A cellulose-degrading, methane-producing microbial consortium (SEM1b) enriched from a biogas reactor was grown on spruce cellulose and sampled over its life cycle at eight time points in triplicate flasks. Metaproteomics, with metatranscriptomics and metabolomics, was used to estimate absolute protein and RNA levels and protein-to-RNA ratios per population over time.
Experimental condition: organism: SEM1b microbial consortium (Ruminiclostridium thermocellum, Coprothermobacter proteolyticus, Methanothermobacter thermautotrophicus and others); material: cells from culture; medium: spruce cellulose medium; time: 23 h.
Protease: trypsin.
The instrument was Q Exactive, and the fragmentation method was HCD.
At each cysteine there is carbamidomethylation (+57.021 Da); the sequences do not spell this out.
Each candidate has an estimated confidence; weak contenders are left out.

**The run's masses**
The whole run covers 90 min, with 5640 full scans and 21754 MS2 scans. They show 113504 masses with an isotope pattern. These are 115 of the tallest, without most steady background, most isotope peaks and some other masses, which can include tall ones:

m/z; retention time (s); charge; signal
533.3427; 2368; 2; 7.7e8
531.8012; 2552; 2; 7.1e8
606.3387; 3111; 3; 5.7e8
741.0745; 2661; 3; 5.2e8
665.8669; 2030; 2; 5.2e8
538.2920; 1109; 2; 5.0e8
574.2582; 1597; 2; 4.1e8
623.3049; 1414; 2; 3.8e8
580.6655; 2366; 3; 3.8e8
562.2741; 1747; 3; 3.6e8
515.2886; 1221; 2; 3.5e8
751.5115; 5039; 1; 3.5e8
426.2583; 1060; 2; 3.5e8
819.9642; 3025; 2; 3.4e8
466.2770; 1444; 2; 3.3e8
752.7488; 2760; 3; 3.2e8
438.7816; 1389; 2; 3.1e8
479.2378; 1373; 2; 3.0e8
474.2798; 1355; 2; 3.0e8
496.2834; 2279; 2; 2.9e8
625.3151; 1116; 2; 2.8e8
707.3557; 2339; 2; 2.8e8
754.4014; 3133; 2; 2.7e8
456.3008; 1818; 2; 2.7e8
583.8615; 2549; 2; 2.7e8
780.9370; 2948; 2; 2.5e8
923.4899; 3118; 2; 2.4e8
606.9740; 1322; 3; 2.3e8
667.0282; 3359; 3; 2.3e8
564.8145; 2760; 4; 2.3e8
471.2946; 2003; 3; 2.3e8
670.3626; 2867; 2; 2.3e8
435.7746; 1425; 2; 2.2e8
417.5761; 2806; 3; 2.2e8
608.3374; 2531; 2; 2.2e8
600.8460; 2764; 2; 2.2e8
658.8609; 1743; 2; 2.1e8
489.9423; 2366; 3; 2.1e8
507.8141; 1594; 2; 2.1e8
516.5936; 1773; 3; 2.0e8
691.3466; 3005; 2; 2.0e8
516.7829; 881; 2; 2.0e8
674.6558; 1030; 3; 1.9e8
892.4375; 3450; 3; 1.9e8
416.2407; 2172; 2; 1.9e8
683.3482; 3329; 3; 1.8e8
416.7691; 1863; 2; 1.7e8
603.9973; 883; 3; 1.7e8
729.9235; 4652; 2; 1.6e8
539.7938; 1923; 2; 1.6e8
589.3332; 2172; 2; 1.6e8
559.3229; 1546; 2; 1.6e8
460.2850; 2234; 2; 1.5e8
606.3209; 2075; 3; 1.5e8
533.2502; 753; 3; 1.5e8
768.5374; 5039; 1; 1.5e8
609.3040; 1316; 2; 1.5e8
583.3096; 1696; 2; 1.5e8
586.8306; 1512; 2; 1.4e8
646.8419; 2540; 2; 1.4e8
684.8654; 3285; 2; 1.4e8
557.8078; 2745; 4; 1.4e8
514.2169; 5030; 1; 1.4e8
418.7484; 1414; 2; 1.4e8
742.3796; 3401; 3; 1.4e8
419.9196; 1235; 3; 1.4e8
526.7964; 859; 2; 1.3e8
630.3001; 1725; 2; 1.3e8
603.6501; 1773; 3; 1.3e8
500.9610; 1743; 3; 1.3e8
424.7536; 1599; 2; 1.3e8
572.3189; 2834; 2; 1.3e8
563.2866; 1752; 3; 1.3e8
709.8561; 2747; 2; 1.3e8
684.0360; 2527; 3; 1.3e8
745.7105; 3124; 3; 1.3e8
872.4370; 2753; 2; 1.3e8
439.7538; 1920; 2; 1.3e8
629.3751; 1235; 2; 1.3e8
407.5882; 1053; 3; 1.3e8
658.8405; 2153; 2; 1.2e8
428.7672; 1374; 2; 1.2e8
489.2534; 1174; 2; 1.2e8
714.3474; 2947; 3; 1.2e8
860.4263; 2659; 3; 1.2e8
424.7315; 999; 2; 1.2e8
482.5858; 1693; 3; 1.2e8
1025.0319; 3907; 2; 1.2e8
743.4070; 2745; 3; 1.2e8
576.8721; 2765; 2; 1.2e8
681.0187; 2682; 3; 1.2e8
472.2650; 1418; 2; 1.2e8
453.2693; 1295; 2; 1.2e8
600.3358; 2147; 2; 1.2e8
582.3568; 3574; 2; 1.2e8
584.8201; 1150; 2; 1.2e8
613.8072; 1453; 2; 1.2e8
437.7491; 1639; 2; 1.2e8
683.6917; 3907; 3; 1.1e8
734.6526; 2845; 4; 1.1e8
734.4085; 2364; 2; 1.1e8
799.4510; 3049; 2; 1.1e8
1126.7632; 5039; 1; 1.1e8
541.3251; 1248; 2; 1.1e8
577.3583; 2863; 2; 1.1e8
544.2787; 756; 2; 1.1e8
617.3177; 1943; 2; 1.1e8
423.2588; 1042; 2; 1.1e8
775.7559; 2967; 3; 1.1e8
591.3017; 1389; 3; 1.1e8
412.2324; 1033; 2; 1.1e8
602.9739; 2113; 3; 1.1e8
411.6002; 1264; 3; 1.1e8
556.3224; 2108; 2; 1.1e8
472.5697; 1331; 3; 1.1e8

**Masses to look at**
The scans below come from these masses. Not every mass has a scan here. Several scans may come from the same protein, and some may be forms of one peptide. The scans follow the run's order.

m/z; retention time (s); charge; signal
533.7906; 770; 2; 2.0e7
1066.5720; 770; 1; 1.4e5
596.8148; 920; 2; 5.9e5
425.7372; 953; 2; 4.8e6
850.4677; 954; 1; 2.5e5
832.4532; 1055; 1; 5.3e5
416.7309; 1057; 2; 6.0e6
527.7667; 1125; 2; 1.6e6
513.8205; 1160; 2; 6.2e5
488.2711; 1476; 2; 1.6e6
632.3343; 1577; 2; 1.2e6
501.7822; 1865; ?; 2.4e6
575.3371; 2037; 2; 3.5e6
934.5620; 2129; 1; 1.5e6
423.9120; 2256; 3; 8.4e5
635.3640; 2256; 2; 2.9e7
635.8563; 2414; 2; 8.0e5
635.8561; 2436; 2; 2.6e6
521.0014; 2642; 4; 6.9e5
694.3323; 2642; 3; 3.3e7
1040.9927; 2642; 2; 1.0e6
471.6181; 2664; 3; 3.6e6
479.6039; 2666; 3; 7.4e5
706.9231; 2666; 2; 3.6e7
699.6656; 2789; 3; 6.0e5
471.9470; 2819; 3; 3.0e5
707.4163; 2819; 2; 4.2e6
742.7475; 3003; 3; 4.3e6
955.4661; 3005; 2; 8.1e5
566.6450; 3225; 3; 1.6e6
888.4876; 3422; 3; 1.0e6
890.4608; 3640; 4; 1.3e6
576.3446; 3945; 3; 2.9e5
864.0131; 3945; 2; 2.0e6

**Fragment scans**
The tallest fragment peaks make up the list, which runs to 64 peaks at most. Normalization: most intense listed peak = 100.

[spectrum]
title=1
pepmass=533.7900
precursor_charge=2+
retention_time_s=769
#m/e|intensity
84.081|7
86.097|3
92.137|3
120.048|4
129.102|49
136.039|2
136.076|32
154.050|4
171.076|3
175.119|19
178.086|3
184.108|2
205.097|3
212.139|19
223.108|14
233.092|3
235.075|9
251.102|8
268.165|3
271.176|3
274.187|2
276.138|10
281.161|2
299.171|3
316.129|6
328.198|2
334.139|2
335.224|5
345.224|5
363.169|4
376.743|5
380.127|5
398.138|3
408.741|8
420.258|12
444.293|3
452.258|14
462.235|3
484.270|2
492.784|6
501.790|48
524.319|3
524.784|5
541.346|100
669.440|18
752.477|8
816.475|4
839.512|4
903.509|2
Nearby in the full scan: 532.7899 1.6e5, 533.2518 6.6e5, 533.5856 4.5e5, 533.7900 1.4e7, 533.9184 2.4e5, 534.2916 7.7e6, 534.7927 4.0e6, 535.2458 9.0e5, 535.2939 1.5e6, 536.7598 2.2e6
What each peak is: 541.346 is y5, 501.790 is prec-CH4SO(2+), 136.076 is Imm-Y, 175.119 is y1, 669.440 is y6, 452.258 is y8(2+), 223.108 is a2, 420.258 is y8-CH4SO(2+), 276.138 is int. M[Oxidation]K, 235.075 is int. SM[Oxidation], 752.477 is y7-CH4SO, 251.102 is b2, 408.741 is y7(2+), 84.081 is Imm-K-NH3, 335.224 is y6(2+), 376.743 is y7-CH4SO(2+), 524.784 is prec-H2O(2+), 380.127 is b3-H2O, 345.224 is y3, 816.475 is y7, 839.512 is y8-CH4SO, 363.169 is int. SM[Oxidation]K, 444.293 is y4, 462.235 is b4-CH4SO, 524.319 is y5-NH3, 398.138 is b3, 268.165 is int. PVA, 233.092 is b2-H2O, 271.176 is y5(2+), 334.139 is b3-CH4SO, 903.509 is y8, 274.187 is y2, 328.198 is y3-NH3
Best candidate: YSM[Oxidation]KPVAVR
Confidence in the match: 99%
Source protein: Phosphoglycerate kinase (pgk, L7VTZ3, Thermoclostridium stercorarium)

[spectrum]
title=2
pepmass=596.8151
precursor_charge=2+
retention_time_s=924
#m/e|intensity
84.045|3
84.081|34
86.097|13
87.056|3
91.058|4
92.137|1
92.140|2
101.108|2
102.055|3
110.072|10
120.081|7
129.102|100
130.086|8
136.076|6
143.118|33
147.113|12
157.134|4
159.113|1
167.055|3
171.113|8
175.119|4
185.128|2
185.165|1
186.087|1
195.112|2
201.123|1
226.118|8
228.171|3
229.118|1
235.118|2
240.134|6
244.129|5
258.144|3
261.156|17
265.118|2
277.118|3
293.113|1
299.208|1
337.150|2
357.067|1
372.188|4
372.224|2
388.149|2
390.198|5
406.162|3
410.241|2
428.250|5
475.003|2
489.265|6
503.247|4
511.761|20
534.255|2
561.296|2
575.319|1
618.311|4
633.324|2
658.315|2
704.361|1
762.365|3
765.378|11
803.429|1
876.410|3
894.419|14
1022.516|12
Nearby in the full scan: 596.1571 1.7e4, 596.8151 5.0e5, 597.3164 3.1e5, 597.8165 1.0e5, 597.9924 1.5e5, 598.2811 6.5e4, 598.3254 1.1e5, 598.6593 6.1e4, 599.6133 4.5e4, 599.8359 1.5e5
What each peak is: 129.102 is y1-H2O, 84.081 is Imm-K-NH3, 143.118 is a2, 511.761 is y8(2+), 261.156 is y2, 894.419 is y7, 1022.516 is y8, 147.113 is y1, 765.378 is y6, 130.086 is y1-NH3, 171.113 is b2, 120.081 is Imm-F, 489.265 is y4, 240.134 is int. KE-H2O, 390.198 is y3, 428.250 is b4, 244.129 is y2-NH3, 503.247 is y8-NH3(2+), 618.311 is y5, 372.188 is y3-H2O, 876.410 is y7-H2O, 406.162 is int. EFE, 84.045 is Imm-E-H2O, 87.056 is Imm-N, 258.144 is int. KE, 102.055 is Imm-E, 277.118 is int. EF, 228.171 is int. VK, 410.241 is b4-H2O, 561.296 is y9(2+), 101.108 is Imm-K, 388.149 is int. EFE-H2O, 534.255 is int. KEFE, 575.319 is b5, 201.123 is int. EV-CO, 704.361 is b6, 299.208 is b3, 229.118 is int. EV, 803.429 is b7
Best candidate: AVKEFEVENK
Confidence in the match: 99%
Source protein: Corrinoid/iron-sulfur protein large subunit (acsC, F4LVQ0, Tepidanaerobacter acetatoxydans)

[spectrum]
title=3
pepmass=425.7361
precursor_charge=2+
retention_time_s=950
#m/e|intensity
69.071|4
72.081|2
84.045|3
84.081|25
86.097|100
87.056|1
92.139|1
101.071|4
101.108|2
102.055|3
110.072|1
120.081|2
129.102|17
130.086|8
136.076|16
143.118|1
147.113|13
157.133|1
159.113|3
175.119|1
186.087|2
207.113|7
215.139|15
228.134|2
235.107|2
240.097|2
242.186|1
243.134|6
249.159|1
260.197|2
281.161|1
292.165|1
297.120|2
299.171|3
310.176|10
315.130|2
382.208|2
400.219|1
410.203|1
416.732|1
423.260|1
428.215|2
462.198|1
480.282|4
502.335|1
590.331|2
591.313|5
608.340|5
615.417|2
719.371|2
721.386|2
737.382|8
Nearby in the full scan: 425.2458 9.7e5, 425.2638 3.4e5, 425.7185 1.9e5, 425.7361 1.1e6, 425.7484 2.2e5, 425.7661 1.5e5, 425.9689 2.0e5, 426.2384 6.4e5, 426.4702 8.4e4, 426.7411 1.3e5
What each peak is: 86.097 is Imm-L/I, 84.081 is Imm-K-NH3, 129.102 is y1-H2O, 136.076 is Imm-Y, 215.139 is a2, 147.113 is y1, 310.176 is y2, 130.086 is y1-NH3, 737.382 is y6, 243.134 is b2, 591.313 is y5-NH3, 608.340 is y5, 480.282 is y4, 101.071 is Imm-Q, 102.055 is Imm-E, 84.045 is Imm-E-H2O, 299.171 is int. QGI, 315.130 is int. EQG, 719.371 is y6-H2O, 297.120 is int. EQG-H2O, 186.087 is int. QG, 428.215 is b4, 101.108 is Imm-K, 416.732 is prec-H2O(2+), 410.203 is b4-H2O, 292.165 is y2-H2O, 423.260 is y3, 400.219 is a4
Best candidate: IEQGIYK
Confidence in the match: 90%
Source protein: Corrinoid/iron-sulfur protein large subunit (acsC, F4LVQ0, Tepidanaerobacter acetatoxydans)

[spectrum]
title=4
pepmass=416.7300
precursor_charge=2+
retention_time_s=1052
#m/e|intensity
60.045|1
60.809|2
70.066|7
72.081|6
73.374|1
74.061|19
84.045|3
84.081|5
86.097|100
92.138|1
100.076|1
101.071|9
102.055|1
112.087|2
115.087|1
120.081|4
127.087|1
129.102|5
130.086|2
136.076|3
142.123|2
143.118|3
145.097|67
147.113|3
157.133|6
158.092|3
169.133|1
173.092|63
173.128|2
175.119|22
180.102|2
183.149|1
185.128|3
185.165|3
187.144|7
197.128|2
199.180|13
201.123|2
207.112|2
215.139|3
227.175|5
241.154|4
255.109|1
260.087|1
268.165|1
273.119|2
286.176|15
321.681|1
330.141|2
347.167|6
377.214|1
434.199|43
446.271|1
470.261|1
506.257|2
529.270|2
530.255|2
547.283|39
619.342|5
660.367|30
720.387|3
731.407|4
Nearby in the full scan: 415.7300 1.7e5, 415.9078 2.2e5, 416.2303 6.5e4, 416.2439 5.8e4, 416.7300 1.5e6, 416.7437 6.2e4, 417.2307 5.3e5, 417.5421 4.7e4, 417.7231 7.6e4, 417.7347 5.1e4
What each peak is: 86.097 is Imm-L/I, 145.097 is a2, 173.092 is b2, 434.199 is y4, 547.283 is y5, 660.367 is y6, 175.119 is y1, 74.061 is a1, 286.176 is b3, 199.180 is int. LL-CO, 157.133 is int. AL-CO, 347.167 is y3, 227.175 is int. LL, 731.407 is y7, 185.128 is int. AL, 158.092 is y1-NH3, 112.087 is Imm-R-NH3, 201.123 is int. LS, 330.141 is y3-NH3, 273.119 is y2-NH3, 530.255 is y5-NH3, 529.270 is y5-H2O, 173.128 is int. LS-CO, 321.681 is y6-H2O(2+), 268.165 is b3-H2O, 60.045 is Imm-S, 260.087 is int. SGD
Best candidate: TALLSGDR
Confidence in the match: 99%
Source protein: Corrinoid/iron-sulfur protein large subunit (acsC, F4LVQ0, Tepidanaerobacter acetatoxydans)

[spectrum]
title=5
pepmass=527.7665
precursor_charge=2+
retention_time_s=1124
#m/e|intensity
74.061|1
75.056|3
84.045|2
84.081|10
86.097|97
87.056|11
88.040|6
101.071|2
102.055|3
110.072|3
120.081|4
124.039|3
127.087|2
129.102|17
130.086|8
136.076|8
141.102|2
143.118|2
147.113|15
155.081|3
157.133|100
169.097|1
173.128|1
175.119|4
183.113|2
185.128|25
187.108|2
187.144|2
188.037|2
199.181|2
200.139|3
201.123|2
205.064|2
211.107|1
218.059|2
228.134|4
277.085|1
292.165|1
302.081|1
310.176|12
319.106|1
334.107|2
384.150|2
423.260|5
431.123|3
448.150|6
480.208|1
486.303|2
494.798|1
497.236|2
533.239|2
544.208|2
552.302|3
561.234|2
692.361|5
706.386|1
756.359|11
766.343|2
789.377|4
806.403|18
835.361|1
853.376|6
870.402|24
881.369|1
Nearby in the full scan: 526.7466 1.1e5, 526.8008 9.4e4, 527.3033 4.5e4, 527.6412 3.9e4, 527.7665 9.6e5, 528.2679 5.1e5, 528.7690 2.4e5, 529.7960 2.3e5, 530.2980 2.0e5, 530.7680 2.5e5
What each peak is: 157.133 is a2, 86.097 is Imm-L/I, 185.128 is b2, 870.402 is y7, 806.403 is y7-CH4SO, 129.102 is y1-H2O, 147.113 is y1, 310.176 is y2, 756.359 is y6, 87.056 is Imm-N, 84.081 is Imm-K-NH3, 130.086 is y1-NH3, 136.076 is Imm-Y, 448.150 is int. NGM[Oxidation]Q[Deamidated], 853.376 is y7-NH3, 692.361 is y6-CH4SO, 423.260 is y3, 228.134 is int. LN, 552.302 is y4, 200.139 is int. LN-CO, 334.107 is int. GM[Oxidation]Q[Deamidated], 205.064 is int. GM[Oxidation], 319.106 is int. NGM[Oxidation], 277.085 is int. M[Oxidation]Q[Deamidated], 292.165 is y2-H2O
Best candidate: ALNGM[Oxidation]Q[Deamidated]IYK
Confidence in the match: 99%
Source protein: Corrinoid/iron-sulfur protein large subunit (acsC, F4LVQ0, Tepidanaerobacter acetatoxydans)

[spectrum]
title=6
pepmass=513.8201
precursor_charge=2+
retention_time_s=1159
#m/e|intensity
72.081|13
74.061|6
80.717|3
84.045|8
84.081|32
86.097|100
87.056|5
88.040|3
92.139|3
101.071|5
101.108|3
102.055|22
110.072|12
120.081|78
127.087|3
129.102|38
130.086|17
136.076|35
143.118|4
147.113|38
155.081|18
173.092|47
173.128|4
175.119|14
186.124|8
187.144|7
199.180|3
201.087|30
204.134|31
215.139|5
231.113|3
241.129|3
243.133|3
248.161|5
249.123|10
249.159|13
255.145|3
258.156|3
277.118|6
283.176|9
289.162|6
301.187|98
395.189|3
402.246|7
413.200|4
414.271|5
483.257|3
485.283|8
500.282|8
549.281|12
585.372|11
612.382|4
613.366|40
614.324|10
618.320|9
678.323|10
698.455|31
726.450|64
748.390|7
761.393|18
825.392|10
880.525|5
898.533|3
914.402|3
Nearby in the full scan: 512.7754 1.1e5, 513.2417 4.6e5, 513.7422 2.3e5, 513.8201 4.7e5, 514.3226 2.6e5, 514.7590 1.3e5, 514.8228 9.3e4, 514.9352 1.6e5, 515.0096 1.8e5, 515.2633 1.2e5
What each peak is: 86.097 is Imm-L/I, 301.187 is y3, 726.450 is b6, 613.366 is b5, 147.113 is y1, 129.102 is y1-H2O, 84.081 is Imm-K-NH3, 204.134 is y2, 698.455 is a6, 102.055 is Imm-E, 155.081 is int. PG, 130.086 is y1-NH3, 585.372 is a5, 283.176 is y3-H2O, 84.045 is Imm-E-H2O, 186.124 is y2-H2O, 500.282 is b4, 74.061 is a1, 880.525 is b8, 414.271 is y4, 215.139 is int. EL-CO, 241.129 is b2-NH3, 127.087 is int. PG-CO, 483.257 is b4-NH3, 101.108 is Imm-K, 258.156 is b2, 243.133 is int. EL
Best candidate: TRELIIPGK
Confidence in the match: 99%
Source protein: Corrinoid/iron-sulfur protein large subunit (acsC, F4LVQ0, Tepidanaerobacter acetatoxydans)
Probably mixed in: AEFEM[Oxidation]LNR (2+, m/z 513.24): 175.119 is y1, 201.087 is b2, 289.162 is y2, 402.246 is y3, 549.281 is y4, 678.323 is y5, 825.392 is y6

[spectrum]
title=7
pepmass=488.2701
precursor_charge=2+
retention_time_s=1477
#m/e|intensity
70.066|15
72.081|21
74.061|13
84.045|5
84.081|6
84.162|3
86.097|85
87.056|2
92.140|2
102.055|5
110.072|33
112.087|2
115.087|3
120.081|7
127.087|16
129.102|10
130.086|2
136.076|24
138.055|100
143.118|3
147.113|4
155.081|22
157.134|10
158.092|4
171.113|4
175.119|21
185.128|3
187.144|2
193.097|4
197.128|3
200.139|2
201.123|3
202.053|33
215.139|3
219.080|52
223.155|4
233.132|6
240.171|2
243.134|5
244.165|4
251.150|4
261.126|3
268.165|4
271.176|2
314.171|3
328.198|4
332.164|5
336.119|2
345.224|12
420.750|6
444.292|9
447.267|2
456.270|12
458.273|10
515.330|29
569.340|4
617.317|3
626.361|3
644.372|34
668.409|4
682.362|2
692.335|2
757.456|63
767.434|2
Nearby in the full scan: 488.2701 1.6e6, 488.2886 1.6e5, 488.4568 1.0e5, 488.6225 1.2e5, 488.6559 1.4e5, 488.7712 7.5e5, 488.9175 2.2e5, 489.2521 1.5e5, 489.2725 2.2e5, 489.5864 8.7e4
What each peak is: 86.097 is Imm-L/I, 757.456 is y7, 219.080 is b2, 644.372 is y6, 515.330 is y5, 155.081 is b2-CH4SO, 72.081 is Imm-V, 175.119 is y1, 345.224 is y3, 456.270 is prec-CH4SO(2+), 444.292 is y4, 233.132 is int. M[Oxidation]L-CO, 84.045 is Imm-E-H2O, 243.134 is int. LE, 332.164 is b3, 102.055 is Imm-E, 171.113 is int. AV, 158.092 is y1-NH3, 328.198 is y3-NH3, 268.165 is b3-CH4SO, 215.139 is int. LE-CO, 261.126 is int. M[Oxidation]L, 143.118 is int. AV-CO, 626.361 is y6-H2O, 314.171 is int. LEA, 112.087 is Imm-R-NH3, 271.176 is y2-NH3
Best candidate: AM[Oxidation]LEAVGLR
Confidence in the match: 99%
Source protein: Probable glycine dehydrogenase (decarboxylating) subunit 1 (gcvPA, B5Y9D4, Coprothermobacter proteolyticus)

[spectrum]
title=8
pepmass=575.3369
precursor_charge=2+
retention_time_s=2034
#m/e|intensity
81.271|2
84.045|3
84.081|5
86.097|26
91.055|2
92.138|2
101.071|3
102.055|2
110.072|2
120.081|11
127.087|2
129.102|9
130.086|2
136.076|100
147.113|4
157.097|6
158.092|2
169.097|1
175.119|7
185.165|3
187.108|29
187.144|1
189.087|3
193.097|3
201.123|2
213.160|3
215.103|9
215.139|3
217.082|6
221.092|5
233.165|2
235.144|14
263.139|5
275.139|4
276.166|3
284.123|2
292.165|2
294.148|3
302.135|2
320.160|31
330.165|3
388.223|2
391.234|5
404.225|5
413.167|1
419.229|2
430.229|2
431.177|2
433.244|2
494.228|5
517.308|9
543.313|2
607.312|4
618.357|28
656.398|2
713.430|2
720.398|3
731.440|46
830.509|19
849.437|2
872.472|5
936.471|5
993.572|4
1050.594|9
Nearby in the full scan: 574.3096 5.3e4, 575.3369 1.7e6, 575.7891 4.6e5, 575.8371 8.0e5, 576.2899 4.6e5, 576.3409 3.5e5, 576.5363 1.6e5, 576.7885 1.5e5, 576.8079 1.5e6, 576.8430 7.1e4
What each peak is: 136.076 is Imm-Y, 731.440 is y6, 320.160 is b3, 618.357 is y5, 86.097 is Imm-L/I, 830.509 is y7, 235.144 is int. YV-CO, 517.308 is y4, 129.102 is a2, 1050.594 is y9, 175.119 is y1, 157.097 is b2, 221.092 is int. GY, 391.234 is a4, 404.225 is y3, 263.139 is int. YV, 993.572 is y8, 215.139 is int. LT, 276.166 is y2, 193.097 is int. GY-CO, 185.165 is int. VL-CO, 84.045 is Imm-Q-NH3, 101.071 is Imm-Q, 213.160 is int. VL, 433.244 is int. GYVL, 419.229 is b4, 713.430 is y6-H2O, 292.165 is a3, 158.092 is y1-NH3, 187.144 is int. LT-CO
Best candidate: VGYVLTLQTR
Confidence in the match: 99%
Source protein: Probable glycine dehydrogenase (decarboxylating) subunit 1 (gcvPA, B5Y9D4, Coprothermobacter proteolyticus)

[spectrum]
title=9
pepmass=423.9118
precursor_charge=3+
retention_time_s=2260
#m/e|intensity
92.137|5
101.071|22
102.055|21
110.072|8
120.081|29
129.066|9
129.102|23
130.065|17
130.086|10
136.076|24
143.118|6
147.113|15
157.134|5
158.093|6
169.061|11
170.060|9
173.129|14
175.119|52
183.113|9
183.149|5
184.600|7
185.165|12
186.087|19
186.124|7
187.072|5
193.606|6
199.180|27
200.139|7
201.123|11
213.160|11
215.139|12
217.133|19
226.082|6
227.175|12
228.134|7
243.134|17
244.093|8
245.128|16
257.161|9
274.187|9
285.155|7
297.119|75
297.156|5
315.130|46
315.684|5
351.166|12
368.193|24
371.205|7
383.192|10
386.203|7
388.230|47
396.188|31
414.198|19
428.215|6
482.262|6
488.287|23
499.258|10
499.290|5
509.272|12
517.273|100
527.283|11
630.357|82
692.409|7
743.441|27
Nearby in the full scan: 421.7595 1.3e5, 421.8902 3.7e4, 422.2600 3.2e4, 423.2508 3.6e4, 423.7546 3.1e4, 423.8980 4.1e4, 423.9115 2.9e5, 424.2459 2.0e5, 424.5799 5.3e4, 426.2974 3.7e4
What each peak is: 517.273 is y4, 630.357 is y5, 297.119 is b3-H2O, 175.119 is y1, 388.230 is y3, 315.130 is b3, 396.188 is b4-H2O, 743.441 is y6, 199.180 is int. LL-CO, 101.071 is Imm-Q, 102.055 is a1, 414.198 is b4, 186.087 is int. GQ, 243.134 is int. LE, 227.175 is int. LL, 509.272 is b5-H2O, 185.165 is int. VL-CO, 215.139 is int. LE-CO, 169.061 is b2-H2O, 213.160 is int. VL, 527.283 is b5, 499.258 is y4-H2O, 257.161 is y2-NH3, 274.187 is y2, 244.093 is int. EN, 386.203 is a4, 285.155 is int. GQV, 200.139 is int. QV-CO, 371.205 is y3-NH3, 228.134 is int. QV, 158.093 is y1-NH3, 226.082 is int. EN-H2O, 315.684 is y5(2+), 187.072 is b2, 499.290 is a5
Best candidate: EGQVLLLENVR
Confidence in the match: 99%
Source protein: Phosphoglycerate kinase (pgk, L7VTZ3, Thermoclostridium stercorarium)

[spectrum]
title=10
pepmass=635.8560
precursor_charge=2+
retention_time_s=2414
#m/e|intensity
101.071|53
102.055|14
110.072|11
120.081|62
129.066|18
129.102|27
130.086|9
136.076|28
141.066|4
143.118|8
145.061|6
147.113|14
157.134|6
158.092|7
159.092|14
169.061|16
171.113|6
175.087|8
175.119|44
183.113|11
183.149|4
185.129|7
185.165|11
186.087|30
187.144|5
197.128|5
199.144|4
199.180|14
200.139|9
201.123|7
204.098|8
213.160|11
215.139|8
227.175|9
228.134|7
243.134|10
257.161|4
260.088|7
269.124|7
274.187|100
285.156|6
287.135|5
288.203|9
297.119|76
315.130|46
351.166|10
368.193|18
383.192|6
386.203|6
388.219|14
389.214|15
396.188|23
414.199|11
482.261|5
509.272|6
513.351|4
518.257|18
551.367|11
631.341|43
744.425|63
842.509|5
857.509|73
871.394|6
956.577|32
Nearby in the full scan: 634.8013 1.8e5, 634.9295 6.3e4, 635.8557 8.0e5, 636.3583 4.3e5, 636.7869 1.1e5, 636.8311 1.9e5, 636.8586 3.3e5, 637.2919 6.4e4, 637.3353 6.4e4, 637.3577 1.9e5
Compared with scan 9, this peptide measures about 0.98 Da heavier. Shared peaks include scan 9's b3, b4, y1 and y2. Moved by the same mass: scan 9's y3 to 389.214, y4 to 518.257, y5 to 631.341, y6 to 744.425.
What each peak is: 274.187 is y2, 297.119 is b3-H2O, 857.509 is y7, 744.425 is y6, 101.071 is Imm-Q, 315.130 is b3, 175.119 is y1, 631.341 is y5, 956.577 is y8, 186.087 is int. GQ, 396.188 is b4-H2O, 518.257 is y4, 169.061 is b2-H2O, 389.214 is y3, 102.055 is a1, 199.180 is int. LL-CO, 185.165 is int. VL-CO, 213.160 is int. VL, 414.199 is b4, 243.134 is int. LE, 227.175 is int. LL, 200.139 is int. QV-CO, 215.139 is int. LE-CO, 158.092 is y1-NH3, 228.134 is int. QV, 509.272 is b5-H2O, 285.156 is int. GQV, 386.203 is a4, 287.135 is a3, 257.161 is y2-NH3
Best candidate: EGQVLLLEN[Deamidated]VR
Confidence in the match: 99%
Source protein: Phosphoglycerate kinase (pgk, L7VTZ3, Thermoclostridium stercorarium)

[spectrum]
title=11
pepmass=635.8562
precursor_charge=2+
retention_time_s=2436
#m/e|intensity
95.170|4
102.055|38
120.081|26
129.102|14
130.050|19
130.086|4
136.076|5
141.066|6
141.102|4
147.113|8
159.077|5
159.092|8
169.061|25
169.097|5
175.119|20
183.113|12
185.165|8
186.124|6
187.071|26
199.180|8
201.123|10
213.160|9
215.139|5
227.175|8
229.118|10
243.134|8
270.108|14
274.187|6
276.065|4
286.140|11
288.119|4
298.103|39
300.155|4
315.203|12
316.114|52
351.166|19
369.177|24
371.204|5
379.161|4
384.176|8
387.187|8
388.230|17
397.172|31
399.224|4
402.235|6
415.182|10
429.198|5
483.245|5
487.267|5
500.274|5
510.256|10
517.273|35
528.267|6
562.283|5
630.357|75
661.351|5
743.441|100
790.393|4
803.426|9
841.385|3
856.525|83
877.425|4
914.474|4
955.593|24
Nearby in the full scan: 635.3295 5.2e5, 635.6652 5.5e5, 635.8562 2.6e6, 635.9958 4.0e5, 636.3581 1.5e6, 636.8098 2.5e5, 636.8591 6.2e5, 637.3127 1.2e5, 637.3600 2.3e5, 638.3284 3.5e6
Against scan 9, the neutral mass is about 0.98 Da heavier. Shared peaks include scan 9's b2, y1, y2, y3, y4, y5 and y6. Shifted by that mass: scan 9's b3 to 316.114, b4 to 415.182, b5 to 528.267.
What each peak is: 743.441 is y6, 856.525 is y7, 630.357 is y5, 316.114 is b3, 298.103 is b3-H2O, 102.055 is a1, 517.273 is y4, 397.172 is b4-H2O, 187.071 is b2, 169.061 is b2-H2O, 955.593 is y8, 175.119 is y1, 388.230 is y3, 286.140 is int. GQ[Deamidated]V, 229.118 is int. Q[Deamidated]V, 510.256 is b5-H2O, 201.123 is int. Q[Deamidated]V-CO, 415.182 is b4, 213.160 is int. VL, 243.134 is int. LE, 199.180 is int. LL-CO, 227.175 is int. LL, 387.187 is a4, 185.165 is int. VL-CO, 274.187 is y2, 528.267 is b5, 159.077 is a2, 500.274 is a5, 215.139 is int. LE-CO, 371.204 is y3-NH3, 288.119 is a3, 399.224 is int. GQ[Deamidated]VL
Best candidate: EGQ[Deamidated]VLLLENVR
Confidence in the match: 99%
Source protein: Phosphoglycerate kinase (pgk, L7VTZ3, Thermoclostridium stercorarium)

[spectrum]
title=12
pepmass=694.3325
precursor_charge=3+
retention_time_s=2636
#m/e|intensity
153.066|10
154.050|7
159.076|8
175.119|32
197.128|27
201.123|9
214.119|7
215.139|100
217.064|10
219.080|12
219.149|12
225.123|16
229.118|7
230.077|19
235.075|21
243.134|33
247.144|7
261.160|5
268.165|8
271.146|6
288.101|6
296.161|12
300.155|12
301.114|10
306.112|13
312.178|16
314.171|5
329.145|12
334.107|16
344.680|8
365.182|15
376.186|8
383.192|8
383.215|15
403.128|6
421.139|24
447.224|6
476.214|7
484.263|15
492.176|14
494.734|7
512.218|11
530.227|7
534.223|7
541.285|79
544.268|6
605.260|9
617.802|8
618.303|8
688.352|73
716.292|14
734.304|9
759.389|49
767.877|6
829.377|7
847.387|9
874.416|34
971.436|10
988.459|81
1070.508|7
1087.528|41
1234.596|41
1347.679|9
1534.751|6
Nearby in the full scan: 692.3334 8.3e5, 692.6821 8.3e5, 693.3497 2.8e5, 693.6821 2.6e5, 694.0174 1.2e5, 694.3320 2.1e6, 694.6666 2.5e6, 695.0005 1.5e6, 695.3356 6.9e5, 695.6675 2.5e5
What each peak is: 215.139 is a2, 988.459 is y9, 541.285 is y5, 688.352 is y6, 759.389 is y7, 1087.528 is y10, 1234.596 is y11, 874.416 is y8, 243.134 is b2, 175.119 is y1, 421.139 is int. SM[Oxidation]AD, 235.075 is int. SM[Oxidation], 230.077 is int. ND, 334.107 is int. M[Oxidation]AD, 225.123 is b2-H2O, 312.178 is y2, 383.215 is y3, 484.263 is y4, 716.292 is b7-H2O, 306.112 is int. ASM[Oxidation], 296.161 is b3-H2O, 219.080 is int. M[Oxidation]A, 300.155 is int. ADI, 219.149 is int. FV-CO, 329.145 is int. VND, 971.436 is y9-NH3, 217.064 is int. SM[Oxidation]-H2O, 301.114 is int. NDA, 201.123 is int. DI-CO, 1347.679 is y12, 847.387 is b8, 734.304 is b7, 383.192 is b4-H2O, 159.076 is int. AS, 344.680 is y6(2+), 376.186 is int. DIF, 618.303 is y11(2+)+i, 617.802 is y11(2+), 829.377 is b8-H2O, 247.144 is int. FV, 476.214 is int. FVND, 229.118 is int. DI, 530.227 is b5-H2O, 494.734 is y9(2+), 1070.508 is y10-NH3, 214.119 is int. VN, 544.268 is y10(2+), 271.146 is y5(2+), 447.224 is int. ADIF, 288.101 is int. ASM[Oxidation]-H2O, 314.171 is b3, 261.160 is int. IF
Best candidate: ELASM[Oxidation]ADIFVNDAFGTAHR
Confidence in the match: 99%
Source protein: Phosphoglycerate kinase (pgk, L7VTZ3, Thermoclostridium stercorarium)

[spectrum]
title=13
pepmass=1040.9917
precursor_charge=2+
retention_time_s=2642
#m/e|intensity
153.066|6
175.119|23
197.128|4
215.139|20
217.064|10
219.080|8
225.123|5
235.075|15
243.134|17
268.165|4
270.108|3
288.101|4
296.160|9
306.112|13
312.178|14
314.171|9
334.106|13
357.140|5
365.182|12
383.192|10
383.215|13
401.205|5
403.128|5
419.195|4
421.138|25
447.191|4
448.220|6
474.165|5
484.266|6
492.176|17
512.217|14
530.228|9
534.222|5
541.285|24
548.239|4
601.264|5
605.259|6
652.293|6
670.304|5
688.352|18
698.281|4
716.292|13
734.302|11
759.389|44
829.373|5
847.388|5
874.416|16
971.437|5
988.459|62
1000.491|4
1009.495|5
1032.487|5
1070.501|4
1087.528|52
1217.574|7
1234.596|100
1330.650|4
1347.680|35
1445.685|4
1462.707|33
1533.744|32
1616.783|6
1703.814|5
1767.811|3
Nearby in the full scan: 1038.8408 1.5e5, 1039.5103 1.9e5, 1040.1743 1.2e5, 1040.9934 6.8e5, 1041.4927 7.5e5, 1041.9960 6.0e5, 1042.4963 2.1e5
The same neutral mass as scan 12, at another charge and at about the same time. Shared peaks include that scan's y5, y6, y7, y8, y9, y10, y11 and y12.
What each peak is: 1234.596 is y11, 988.459 is y9, 1087.528 is y10, 759.389 is y7, 1347.680 is y12, 1462.707 is y13, 1533.744 is y14, 421.138 is int. SM[Oxidation]AD, 541.285 is y5, 175.119 is y1, 215.139 is a2, 688.352 is y6, 243.134 is b2, 874.416 is y8, 235.075 is int. SM[Oxidation], 312.178 is y2, 334.106 is int. M[Oxidation]AD, 383.215 is y3, 716.292 is b7-H2O, 306.112 is int. ASM[Oxidation], 734.302 is b7, 383.192 is b4-H2O, 217.064 is int. SM[Oxidation]-H2O, 296.160 is b3-H2O, 530.228 is b5-H2O, 314.171 is b3, 219.080 is int. M[Oxidation]A, 1217.574 is y11-NH3, 1616.783 is y15-CH4SO, 484.266 is y4, 829.373 is b8-H2O, 401.205 is b4, 601.264 is b6-H2O, 225.123 is b2-H2O, 670.304 is b7-CH4SO, 1703.814 is y16-CH4SO, 847.388 is b8, 971.437 is y9-NH3, 1032.487 is prec-NH3(2+), 447.191 is int. M[Oxidation]ADI, 548.239 is b5, 1445.685 is y13-NH3, 288.101 is int. ASM[Oxidation]-H2O, 1330.650 is y12-NH3, 419.195 is int. LASM[Oxidation], 1070.501 is y10-NH3, 1767.811 is y16
Best candidate: ELASM[Oxidation]ADIFVNDAFGTAHR
Confidence in the match: 99%
Source protein: Phosphoglycerate kinase (pgk, L7VTZ3, Thermoclostridium stercorarium)

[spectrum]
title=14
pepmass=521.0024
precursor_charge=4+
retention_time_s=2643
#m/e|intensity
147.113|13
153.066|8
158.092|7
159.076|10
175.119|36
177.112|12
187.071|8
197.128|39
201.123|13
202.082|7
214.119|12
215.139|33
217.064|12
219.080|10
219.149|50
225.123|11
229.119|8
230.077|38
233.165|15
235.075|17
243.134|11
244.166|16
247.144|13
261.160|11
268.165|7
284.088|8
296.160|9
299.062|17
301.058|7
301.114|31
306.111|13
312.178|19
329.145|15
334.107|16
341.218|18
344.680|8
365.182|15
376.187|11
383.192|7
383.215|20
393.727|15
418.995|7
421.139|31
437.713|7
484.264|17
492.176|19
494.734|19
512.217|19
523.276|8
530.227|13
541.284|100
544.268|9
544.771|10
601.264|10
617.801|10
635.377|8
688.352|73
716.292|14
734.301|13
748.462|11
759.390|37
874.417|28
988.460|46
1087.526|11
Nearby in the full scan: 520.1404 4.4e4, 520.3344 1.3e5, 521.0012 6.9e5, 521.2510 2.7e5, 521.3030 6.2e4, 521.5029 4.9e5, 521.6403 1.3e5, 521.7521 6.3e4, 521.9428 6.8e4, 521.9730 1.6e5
The same neutral mass as scan 12, at another charge and at about the same time. Recurring here: scan 12's y6(2+), y7, y8, y9, y9(2+), y10, y10(2+) and y11(2+).
What each peak is: 541.284 is y5, 688.352 is y6, 219.149 is int. FV-CO, 988.460 is y9, 230.077 is int. ND, 759.390 is y7, 175.119 is y1, 215.139 is a2, 301.114 is int. NDA, 421.139 is int. SM[Oxidation]AD, 874.417 is y8, 383.215 is y3, 494.734 is y9(2+), 312.178 is y2, 484.264 is y4, 235.075 is int. SM[Oxidation], 334.107 is int. M[Oxidation]AD, 233.165 is int. IF-CO, 329.145 is int. VND, 716.292 is b7-H2O, 247.144 is int. FV, 201.123 is int. DI-CO, 530.227 is b5-H2O, 734.301 is b7, 306.111 is int. ASM[Oxidation], 217.064 is int. SM[Oxidation]-H2O, 214.119 is int. VN, 261.160 is int. IF, 376.187 is int. DIF, 243.134 is b2, 1087.526 is y10, 225.123 is b2-H2O, 159.076 is int. AS, 617.801 is y11(2+), 601.264 is b6-H2O, 219.080 is int. M[Oxidation]A, 544.771 is y10(2+)+i, 544.268 is y10(2+), 296.160 is b3-H2O, 344.680 is y6(2+), 229.119 is int. DI, 187.071 is int. AD, 523.276 is y5-H2O, 158.092 is y1-NH3, 202.082 is int. ND-CO, 383.192 is b4-H2O, 437.713 is y8(2+)
Best candidate: ELASM[Oxidation]ADIFVNDAFGTAHR
Confidence in the match: 99%
Source protein: Phosphoglycerate kinase (pgk, L7VTZ3, Thermoclostridium stercorarium)

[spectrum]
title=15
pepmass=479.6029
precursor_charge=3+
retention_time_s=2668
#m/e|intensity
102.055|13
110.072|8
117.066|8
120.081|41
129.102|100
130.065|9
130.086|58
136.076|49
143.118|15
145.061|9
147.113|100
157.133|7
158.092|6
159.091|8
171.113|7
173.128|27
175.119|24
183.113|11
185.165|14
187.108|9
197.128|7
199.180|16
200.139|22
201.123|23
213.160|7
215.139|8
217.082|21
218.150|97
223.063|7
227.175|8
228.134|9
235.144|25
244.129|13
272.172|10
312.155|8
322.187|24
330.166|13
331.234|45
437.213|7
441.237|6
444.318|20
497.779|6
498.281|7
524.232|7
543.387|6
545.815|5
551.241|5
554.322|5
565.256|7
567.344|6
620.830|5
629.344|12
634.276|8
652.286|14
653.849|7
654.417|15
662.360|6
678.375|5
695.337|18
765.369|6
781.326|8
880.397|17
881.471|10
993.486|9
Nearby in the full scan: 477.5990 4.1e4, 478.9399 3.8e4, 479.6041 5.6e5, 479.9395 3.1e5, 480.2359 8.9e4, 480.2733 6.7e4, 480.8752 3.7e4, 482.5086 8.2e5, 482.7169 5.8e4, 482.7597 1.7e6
What each peak is: 147.113 is y1, 129.102 is y1-H2O, 218.150 is y2, 130.086 is y1-NH3, 331.234 is y3, 173.128 is a2, 201.123 is b2, 200.139 is y2-H2O, 217.082 is int. SE, 444.318 is y4, 199.180 is int. LL-CO, 143.118 is int. LG-CO, 185.165 is int. VI-CO, 330.166 is b3, 102.055 is Imm-E, 183.113 is b2-H2O, 881.471 is y8, 993.486 is b9, 227.175 is int. LL, 312.155 is b3-H2O, 653.849 is y12-NH3(2+), 171.113 is int. LG, 213.160 is int. VI, 662.360 is y12(2+), 497.779 is y9(2+), 441.237 is y8(2+), 543.387 is y5, 554.322 is y10(2+), 678.375 is y6-H2O
Best candidate: LSELLGQEVILAK + an aluminium ion in place of three protons (+23.958 Da) (site open)
Confidence in the match: 90%
Source protein: Phosphoglycerate kinase (pgk, L7VTZ3, Thermoclostridium stercorarium)

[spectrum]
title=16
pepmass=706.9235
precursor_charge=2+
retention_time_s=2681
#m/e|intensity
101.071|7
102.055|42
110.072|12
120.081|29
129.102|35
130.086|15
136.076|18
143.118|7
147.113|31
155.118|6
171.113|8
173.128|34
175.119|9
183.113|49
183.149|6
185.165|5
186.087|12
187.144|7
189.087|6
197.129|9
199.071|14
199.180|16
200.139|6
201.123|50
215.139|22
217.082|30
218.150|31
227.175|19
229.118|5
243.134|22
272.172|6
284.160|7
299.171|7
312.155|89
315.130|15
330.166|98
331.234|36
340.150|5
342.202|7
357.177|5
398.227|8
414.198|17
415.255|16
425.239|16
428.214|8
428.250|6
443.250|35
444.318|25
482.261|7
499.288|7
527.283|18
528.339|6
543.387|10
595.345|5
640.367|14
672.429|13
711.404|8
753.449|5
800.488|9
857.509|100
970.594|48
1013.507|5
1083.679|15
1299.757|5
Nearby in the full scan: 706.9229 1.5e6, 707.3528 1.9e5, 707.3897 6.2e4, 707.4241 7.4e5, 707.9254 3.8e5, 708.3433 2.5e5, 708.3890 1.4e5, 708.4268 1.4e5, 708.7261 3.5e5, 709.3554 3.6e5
Relative to scan 15, the neutral mass is about 23.95 Da lighter. Recurring here: scan 15's b2, b3, y1, y2, y3, y4 and y5. Shifted by that mass: scan 15's y8 to 857.509.
What each peak is: 857.509 is y8, 330.166 is b3, 312.155 is b3-H2O, 201.123 is b2, 183.113 is b2-H2O, 970.594 is y9, 102.055 is Imm-E, 331.234 is y3, 129.102 is y1-H2O, 443.250 is b4, 173.128 is a2, 147.113 is y1, 218.150 is y2, 217.082 is int. SE, 444.318 is y4, 243.134 is int. EL, 215.139 is int. EL-CO, 227.175 is int. LL, 414.198 is int. GQEV, 199.180 is int. LL-CO, 415.255 is a4, 425.239 is b4-H2O, 130.086 is y1-NH3, 315.130 is int. GQE, 1083.679 is y10, 199.071 is int. SE-H2O, 672.429 is y6, 186.087 is int. GQ, 543.387 is y5, 800.488 is y7, 171.113 is int. LG, 428.214 is int. LGQE, 101.071 is Imm-Q, 143.118 is int. LG-CO, 342.202 is int. EVI, 299.171 is int. LGQ, 189.087 is int. SE-CO, 200.139 is y2-H2O, 1299.757 is y12, 595.345 is b6-H2O, 357.177 is int. QEV, 229.118 is int. EV
Best candidate: LSELLGQEVILAK
Confidence in the match: 99%
Source protein: Phosphoglycerate kinase (pgk, L7VTZ3, Thermoclostridium stercorarium)

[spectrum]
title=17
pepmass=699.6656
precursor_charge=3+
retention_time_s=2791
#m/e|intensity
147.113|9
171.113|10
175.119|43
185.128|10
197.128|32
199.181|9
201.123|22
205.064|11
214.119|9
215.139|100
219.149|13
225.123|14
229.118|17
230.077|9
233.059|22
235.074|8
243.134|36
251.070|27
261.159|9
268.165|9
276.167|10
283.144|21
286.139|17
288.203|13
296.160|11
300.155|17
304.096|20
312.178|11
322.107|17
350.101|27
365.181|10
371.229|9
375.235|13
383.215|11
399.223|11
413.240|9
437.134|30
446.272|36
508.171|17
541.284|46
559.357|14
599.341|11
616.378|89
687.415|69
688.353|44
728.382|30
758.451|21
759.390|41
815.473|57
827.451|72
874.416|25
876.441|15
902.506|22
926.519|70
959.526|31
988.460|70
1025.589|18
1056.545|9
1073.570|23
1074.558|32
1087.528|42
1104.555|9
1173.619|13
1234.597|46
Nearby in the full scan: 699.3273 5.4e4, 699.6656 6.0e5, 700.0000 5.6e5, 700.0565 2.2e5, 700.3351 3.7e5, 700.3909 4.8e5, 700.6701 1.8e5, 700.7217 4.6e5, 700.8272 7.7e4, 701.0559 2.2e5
Against scan 14, the neutral mass is about 15.99 Da heavier. The peaks in common include scan 14's y2, y3, y5, y6, y7, y8, y9 and y10.
What each peak is: 215.139 is a2, 988.460 is y9, 1234.597 is y11, 541.284 is y5, 688.353 is y6, 175.119 is y1, 1087.528 is y10, 759.390 is y7, 243.134 is b2, 437.134 is int. SM[Dioxidation]AD, 350.101 is int. M[Dioxidation]AD, 874.416 is y8, 304.096 is int. ASM[Dioxidation]-H2O, 300.155 is int. ADI, 322.107 is int. ASM[Dioxidation], 225.123 is b2-H2O, 383.215 is y3, 312.178 is y2, 296.160 is b3-H2O
Best candidate: ELASM[Dioxidation]ADIFVNDAFGTAHR
Confidence in the match: 85%
Source protein: Phosphoglycerate kinase (pgk, L7VTZ3, Thermoclostridium stercorarium)

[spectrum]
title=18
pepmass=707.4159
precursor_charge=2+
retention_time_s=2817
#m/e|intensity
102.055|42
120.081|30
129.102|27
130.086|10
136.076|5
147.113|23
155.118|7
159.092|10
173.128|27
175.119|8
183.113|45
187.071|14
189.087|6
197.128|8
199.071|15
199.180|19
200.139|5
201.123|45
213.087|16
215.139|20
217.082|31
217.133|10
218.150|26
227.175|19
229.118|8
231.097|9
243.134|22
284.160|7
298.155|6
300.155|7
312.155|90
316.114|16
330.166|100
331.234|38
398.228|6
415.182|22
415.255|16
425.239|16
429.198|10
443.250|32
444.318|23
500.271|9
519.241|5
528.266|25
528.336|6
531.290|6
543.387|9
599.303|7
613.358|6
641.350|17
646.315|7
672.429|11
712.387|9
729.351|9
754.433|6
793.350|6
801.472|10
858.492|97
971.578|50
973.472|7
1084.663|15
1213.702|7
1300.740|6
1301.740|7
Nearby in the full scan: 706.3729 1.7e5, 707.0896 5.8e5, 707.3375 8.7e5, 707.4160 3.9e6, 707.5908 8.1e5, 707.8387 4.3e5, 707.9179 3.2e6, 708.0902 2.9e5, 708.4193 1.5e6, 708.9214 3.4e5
Compared with scan 16, this peptide measures about 0.98 Da heavier. Recurring here: scan 16's b3, b4, y1, y2, y3, y4, y5 and y6. Shifted by that mass: that scan's y7 to 801.472, y8 to 858.492, y9 to 971.578, y10 to 1084.663, y12 to 1300.740.
What each peak is: 330.166 is b3, 858.492 is y8, 312.155 is b3-H2O, 971.578 is y9, 183.113 is b2-H2O, 201.123 is b2, 102.055 is Imm-E, 331.234 is y3, 443.250 is b4, 217.082 is int. SE, 129.102 is y1-H2O, 173.128 is a2, 218.150 is y2, 147.113 is y1, 444.318 is y4, 415.182 is int. GQ[Deamidated]EV, 243.134 is int. EL, 215.139 is int. EL-CO, 199.180 is int. LL-CO, 227.175 is int. LL, 316.114 is int. GQ[Deamidated]E, 415.255 is a4, 425.239 is b4-H2O, 199.071 is int. SE-H2O, 1084.663 is y10, 187.071 is int. GQ[Deamidated], 672.429 is y6, 801.472 is y7, 130.086 is y1-NH3, 429.198 is int. LGQ[Deamidated]E, 543.387 is y5, 229.118 is int. EV, 300.155 is int. LGQ[Deamidated], 1213.702 is y11, 1301.740 is y12+i, 1300.740 is y12, 613.358 is b6, 189.087 is int. SE-CO, 200.139 is y2-H2O
Best candidate: LSELLGQ[Deamidated]EVILAK
Confidence in the match: 99%
Source protein: Phosphoglycerate kinase (pgk, L7VTZ3, Thermoclostridium stercorarium)

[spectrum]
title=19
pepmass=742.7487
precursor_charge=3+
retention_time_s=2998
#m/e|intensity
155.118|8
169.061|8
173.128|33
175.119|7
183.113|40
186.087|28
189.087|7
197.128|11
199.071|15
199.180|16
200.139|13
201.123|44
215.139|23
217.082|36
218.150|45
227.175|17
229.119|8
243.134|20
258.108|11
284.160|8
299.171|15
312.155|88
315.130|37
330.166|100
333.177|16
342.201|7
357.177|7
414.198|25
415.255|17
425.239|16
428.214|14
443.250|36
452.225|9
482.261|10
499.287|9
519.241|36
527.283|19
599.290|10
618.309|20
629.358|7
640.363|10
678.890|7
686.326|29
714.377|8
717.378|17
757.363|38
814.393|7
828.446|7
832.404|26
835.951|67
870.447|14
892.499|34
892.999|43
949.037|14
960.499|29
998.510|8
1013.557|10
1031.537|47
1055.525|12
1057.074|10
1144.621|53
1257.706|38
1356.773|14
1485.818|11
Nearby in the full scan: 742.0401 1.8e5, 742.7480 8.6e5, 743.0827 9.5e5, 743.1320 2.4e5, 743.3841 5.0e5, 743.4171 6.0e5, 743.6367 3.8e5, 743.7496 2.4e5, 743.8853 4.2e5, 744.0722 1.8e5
Relative to scan 16, this peptide measures about 813.39 Da heavier. Shared peaks include scan 16's b2, b3, b4 and y2. Shifted by that mass: that scan's y1 to 960.499 (y9 here), y3 to 1144.621 (y11 here), y4 to 1257.706 (y12 here), y5 to 1356.773 (y13 here), y6 to 1485.818 (y14 here).
What each peak is: 330.166 is b3, 312.155 is b3-H2O, 835.951 is y16(2+), 1144.621 is y11, 1031.537 is y10, 218.150 is y2, 201.123 is b2, 892.999 is y17(2+)+i, 183.113 is b2-H2O, 1257.706 is y12, 315.130 is int. GQE, 443.250 is b4, 519.241 is y5, 217.082 is int. SE, 892.499 is y17(2+), 173.128 is a2, 960.499 is y9, 186.087 is int. GQ, 832.404 is y8, 414.198 is int. GQEV, 215.139 is int. EL-CO, 618.309 is y6, 243.134 is int. EL, 227.175 is int. LL, 415.255 is a4, 717.378 is y7, 333.177 is y3, 199.180 is int. LL-CO, 425.239 is b4-H2O, 199.071 is int. SE-H2O, 299.171 is int. LGQ, 949.037 is y18(2+), 1356.773 is y13, 428.214 is int. LGQE, 200.139 is y2-H2O, 1485.818 is y14, 258.108 is int. QE, 1057.074 is y20(2+), 1013.557 is y19(2+), 229.119 is int. EV, 629.358 is y12(2+), 357.177 is int. QEV, 814.393 is y8-H2O, 189.087 is int. SE-CO, 342.201 is int. EVI, 678.890 is y13(2+)
Best candidate: LSELLGQEVILAKDVVGEDAK
Confidence in the match: 99%
Source protein: Phosphoglycerate kinase (pgk, L7VTZ3, Thermoclostridium stercorarium)

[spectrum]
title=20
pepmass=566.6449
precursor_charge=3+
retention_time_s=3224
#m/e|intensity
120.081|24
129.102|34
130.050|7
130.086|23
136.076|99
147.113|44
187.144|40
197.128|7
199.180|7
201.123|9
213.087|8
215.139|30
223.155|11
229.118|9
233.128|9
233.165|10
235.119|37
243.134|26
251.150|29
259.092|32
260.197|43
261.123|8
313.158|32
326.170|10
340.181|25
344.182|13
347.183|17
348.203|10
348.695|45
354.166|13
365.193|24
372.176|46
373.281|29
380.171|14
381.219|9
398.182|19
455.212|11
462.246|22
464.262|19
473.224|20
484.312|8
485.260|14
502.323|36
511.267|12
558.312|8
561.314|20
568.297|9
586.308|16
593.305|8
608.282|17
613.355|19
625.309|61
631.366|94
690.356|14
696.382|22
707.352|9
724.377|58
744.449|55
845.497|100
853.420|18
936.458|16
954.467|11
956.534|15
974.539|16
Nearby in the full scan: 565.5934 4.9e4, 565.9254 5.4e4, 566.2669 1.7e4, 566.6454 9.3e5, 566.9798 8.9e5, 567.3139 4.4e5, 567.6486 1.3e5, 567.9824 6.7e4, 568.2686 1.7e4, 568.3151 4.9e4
What each peak is: no ion series assigned
Best candidate: none found

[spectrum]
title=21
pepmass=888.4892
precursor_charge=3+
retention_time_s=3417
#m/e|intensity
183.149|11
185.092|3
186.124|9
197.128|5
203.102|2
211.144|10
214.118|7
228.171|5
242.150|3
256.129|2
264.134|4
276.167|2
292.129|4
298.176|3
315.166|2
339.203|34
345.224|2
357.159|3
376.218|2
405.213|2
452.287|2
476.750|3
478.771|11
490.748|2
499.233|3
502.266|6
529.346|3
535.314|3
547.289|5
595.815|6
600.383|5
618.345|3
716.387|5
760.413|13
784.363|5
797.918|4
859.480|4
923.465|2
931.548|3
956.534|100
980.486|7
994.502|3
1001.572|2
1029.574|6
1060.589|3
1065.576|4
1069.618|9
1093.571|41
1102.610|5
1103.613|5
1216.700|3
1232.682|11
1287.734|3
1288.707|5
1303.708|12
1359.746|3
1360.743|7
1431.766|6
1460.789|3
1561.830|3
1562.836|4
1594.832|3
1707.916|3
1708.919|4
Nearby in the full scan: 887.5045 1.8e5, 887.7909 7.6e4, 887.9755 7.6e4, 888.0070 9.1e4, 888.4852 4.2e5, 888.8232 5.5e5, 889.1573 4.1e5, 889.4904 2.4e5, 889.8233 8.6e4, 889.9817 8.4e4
What each peak is: 956.534 is y9, 1093.571 is b10, 339.203 is int. PIQ, 760.413 is y7, 1303.708 is b12, 478.771 is y9(2+), 183.149 is int. IP-CO, 1232.682 is y11, 211.144 is int. IP, 1069.618 is y10, 980.486 is b9, 1360.743 is y12, 502.266 is int. PIQY, 1431.766 is b13, 1029.574 is b10-CH4SO, 595.815 is b11(2+), 784.363 is b7, 600.383 is y6, 547.289 is b10(2+), 716.387 is b13(2+), 197.128 is int. PV, 859.480 is y8, 797.918 is b14(2+), 1065.576 is a10, 292.129 is int. QY, 1708.919 is b15+i, 264.134 is int. QY-CO, 529.346 is y5, 357.159 is int. PVC, 1707.916 is b15, 242.150 is int. IQ, 535.314 is y10(2+), 499.233 is int. PVCAA, 1594.832 is b14, 345.224 is y3, 405.213 is int. IQY, 452.287 is int. IPIQ, 490.748 is b9(2+)
Best candidate: VAIM[Oxidation]TDHPVIPIQYLPVCAALAVR
Confidence in the match: 99%
Source protein: Amidohydrolase (TEPIRE1_0538, F4LVB2, Tepidanaerobacter acetatoxydans)

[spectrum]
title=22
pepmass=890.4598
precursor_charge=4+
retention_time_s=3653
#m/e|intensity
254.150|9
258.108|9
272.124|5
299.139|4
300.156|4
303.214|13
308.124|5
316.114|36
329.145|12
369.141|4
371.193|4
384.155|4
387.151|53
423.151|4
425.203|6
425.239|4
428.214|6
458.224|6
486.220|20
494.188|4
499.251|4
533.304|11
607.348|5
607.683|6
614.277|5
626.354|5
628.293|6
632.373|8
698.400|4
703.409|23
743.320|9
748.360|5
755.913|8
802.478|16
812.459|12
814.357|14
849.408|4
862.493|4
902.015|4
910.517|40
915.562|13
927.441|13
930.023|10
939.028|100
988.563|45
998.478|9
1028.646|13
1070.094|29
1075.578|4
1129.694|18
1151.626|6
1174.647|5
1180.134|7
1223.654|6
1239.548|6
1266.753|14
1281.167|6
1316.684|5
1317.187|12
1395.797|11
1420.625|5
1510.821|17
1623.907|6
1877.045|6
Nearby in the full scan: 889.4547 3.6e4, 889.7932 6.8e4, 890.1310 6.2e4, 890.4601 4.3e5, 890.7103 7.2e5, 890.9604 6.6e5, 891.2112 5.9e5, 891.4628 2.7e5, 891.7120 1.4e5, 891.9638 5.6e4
What each peak is: 939.028 is y17(2+), 387.151 is b4, 988.563 is y18(2+), 910.517 is y16(2+), 316.114 is b3, 1070.094 is y19(2+), 703.409 is y6, 486.220 is b5, 1129.694 is y10, 1510.821 is y13, 802.478 is y7, 814.357 is b8, 1266.753 is y11, 303.214 is y2, 915.562 is y8, 1028.646 is y9, 927.441 is b9, 329.145 is int. QEA, 812.459 is y14(2+), 1317.187 is y24(2+)+i, 533.304 is y4, 1395.797 is y12, 930.023 is y17-H2O(2+), 254.150 is int. VGP, 743.320 is b7, 258.108 is int. QE, 998.478 is b10, 632.373 is y5, 755.913 is y13(2+), 1180.134 is y21(2+), 1223.654 is y22(2+), 458.224 is a5, 1151.626 is y20(2+), 607.683 is y16(3+)+i, 1877.045 is y17, 1281.167 is y23(2+), 1623.907 is y14, 1239.548 is b13-H2O, 428.214 is int. EAVQ, 1420.625 is b14, 1316.684 is y24(2+), 308.124 is int. SGY, 607.348 is y16(3+), 626.354 is y17(3+), 614.277 is b6, 272.124 is int. AEA, 300.156 is int. EAV, 423.151 is int. DSGY, 698.400 is y12(2+), 371.193 is int. AEAV, 369.141 is b4-H2O, 425.239 is int. PVID, 384.155 is int. GYY
Best candidate: DAEAVQEALADSGYYVGPVIDEHTLLVAVTEKR
Confidence in the match: 99%
Source protein: Probable glycine dehydrogenase (decarboxylating) subunit 1 (gcvPA, B5Y9D4, Coprothermobacter proteolyticus)

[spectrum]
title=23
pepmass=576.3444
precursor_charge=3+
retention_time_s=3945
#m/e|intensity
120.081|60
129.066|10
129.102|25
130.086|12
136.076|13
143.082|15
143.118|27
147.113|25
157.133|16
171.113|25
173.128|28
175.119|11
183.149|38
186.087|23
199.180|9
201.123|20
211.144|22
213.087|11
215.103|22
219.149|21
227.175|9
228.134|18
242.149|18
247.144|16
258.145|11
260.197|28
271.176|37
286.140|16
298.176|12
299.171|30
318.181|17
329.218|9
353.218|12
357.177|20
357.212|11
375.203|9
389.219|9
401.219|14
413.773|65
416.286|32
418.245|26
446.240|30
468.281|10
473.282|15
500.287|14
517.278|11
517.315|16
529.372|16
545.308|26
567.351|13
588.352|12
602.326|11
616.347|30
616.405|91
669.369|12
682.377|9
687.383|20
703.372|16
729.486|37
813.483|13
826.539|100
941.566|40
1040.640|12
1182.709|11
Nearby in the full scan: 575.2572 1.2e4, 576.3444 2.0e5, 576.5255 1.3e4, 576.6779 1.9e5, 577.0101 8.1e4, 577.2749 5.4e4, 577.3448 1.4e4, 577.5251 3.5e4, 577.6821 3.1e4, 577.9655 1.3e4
What each peak is: 826.539 is y8, 616.405 is y6, 413.773 is y8(2+), 120.081 is Imm-F, 941.566 is y9, 183.149 is int. PL-CO, 271.176 is a4, 729.486 is y7, 416.286 is y4, 299.171 is b4, 616.347 is b7, 446.240 is b5, 260.197 is y2, 173.128 is int. LS-CO, 143.118 is int. GL-CO, 545.308 is b6, 418.245 is a5, 147.113 is y1, 129.102 is y1-H2O, 171.113 is int. GL, 186.087 is b3, 211.144 is int. PL, 215.103 is int. VD, 219.149 is int. FV-CO, 357.177 is int. AAVD, 687.383 is b8, 201.123 is int. LS, 242.149 is int. VAA, 228.134 is int. GGL, 318.181 is int. GLF, 286.140 is int. AVD, 517.315 is a6, 247.144 is int. FV, 529.372 is y5, 143.082 is int. AA, 567.351 is int. PLSLGV, 669.369 is b8-H2O, 130.086 is y1-NH3, 1040.640 is y10, 588.352 is a7, 298.176 is int. PLS, 357.212 is int. SLGV, 258.145 is int. SLG, 1182.709 is y12, 213.087 is int. DP, 468.281 is int. PLSLG, 129.066 is b2, 389.219 is int. FVAA, 375.203 is int. GGLF
Best candidate: AGGLFVAAVDPLSLGVLK
Confidence in the match: 99%
Source protein: Probable glycine dehydrogenase (decarboxylating) subunit 1 (gcvPA, B5Y9D4, Coprothermobacter proteolyticus)

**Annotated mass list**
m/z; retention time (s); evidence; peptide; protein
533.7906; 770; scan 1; YSM[Oxidation]KPVAVR; pgk
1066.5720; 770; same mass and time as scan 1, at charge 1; YSM[Oxidation]KPVAVR; pgk
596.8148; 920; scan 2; AVKEFEVENK; acsC
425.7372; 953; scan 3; IEQGIYK; acsC
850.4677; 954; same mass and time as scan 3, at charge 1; IEQGIYK; acsC
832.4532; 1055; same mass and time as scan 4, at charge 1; TALLSGDR; acsC
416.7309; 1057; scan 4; TALLSGDR; acsC
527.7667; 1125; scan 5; ALNGM[Oxidation]Q[Deamidated]IYK; acsC
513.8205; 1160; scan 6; TRELIIPGK; acsC
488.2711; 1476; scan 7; AM[Oxidation]LEAVGLR; gcvPA
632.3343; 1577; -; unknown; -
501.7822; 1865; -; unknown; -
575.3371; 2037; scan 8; VGYVLTLQTR; gcvPA
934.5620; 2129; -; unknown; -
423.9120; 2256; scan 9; EGQVLLLENVR; pgk
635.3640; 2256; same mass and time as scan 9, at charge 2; EGQVLLLENVR; pgk
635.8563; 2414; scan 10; EGQVLLLEN[Deamidated]VR; pgk
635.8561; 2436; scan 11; EGQ[Deamidated]VLLLENVR; pgk
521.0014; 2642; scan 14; ELASM[Oxidation]ADIFVNDAFGTAHR; pgk
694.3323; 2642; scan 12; ELASM[Oxidation]ADIFVNDAFGTAHR; pgk
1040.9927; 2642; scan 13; ELASM[Oxidation]ADIFVNDAFGTAHR; pgk
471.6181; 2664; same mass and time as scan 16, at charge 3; LSELLGQEVILAK; pgk
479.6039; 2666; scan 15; LSELLGQEVILAK with an aluminium ion in place of three protons (+23.958 Da); the site is not settled; pgk
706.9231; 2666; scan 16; LSELLGQEVILAK; pgk
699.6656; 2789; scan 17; ELASM[Dioxidation]ADIFVNDAFGTAHR; pgk
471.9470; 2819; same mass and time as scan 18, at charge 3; LSELLGQ[Deamidated]EVILAK; pgk
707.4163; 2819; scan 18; LSELLGQ[Deamidated]EVILAK; pgk
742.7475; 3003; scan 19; LSELLGQEVILAKDVVGEDAK; pgk
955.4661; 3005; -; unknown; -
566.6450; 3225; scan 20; unknown; -
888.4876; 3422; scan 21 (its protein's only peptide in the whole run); VAIM[Oxidation]TDHPVIPIQYLPVCAALAVR; Amidohydrolase (F4LVB2) (rests on one peptide)
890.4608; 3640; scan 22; DAEAVQEALADSGYYVGPVIDEHTLLVAVTEKR; gcvPA
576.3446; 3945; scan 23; AGGLFVAAVDPLSLGVLK; gcvPA
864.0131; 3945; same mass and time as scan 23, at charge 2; AGGLFVAAVDPLSLGVLK; gcvPA

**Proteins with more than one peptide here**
- Scans 1, 9, 10, 11, 12, 13, 14, 15, 16, 17, 18 and 19: 5 peptides of Phosphoglycerate kinase (pgk, L7VTZ3, Thermoclostridium stercorarium). These scans cover residues 75-104, 112-122 and 137-155 of its 400 residues.
- Scans 2, 3, 4, 5 and 6: 5 peptides of Corrinoid/iron-sulfur protein large subunit (acsC, F4LVQ0, Tepidanaerobacter acetatoxydans). These scans cover residues 2-10, 252-259, 324-330, 393-402 and 405-413 of its 454 residues.
- Scans 7, 8, 22 and 23: 4 peptides of Probable glycine dehydrogenase (decarboxylating) subunit 1 (gcvPA, B5Y9D4, Coprothermobacter proteolyticus). These scans cover residues 13-21, 229-246, 302-311 and 387-419 of its 435 residues.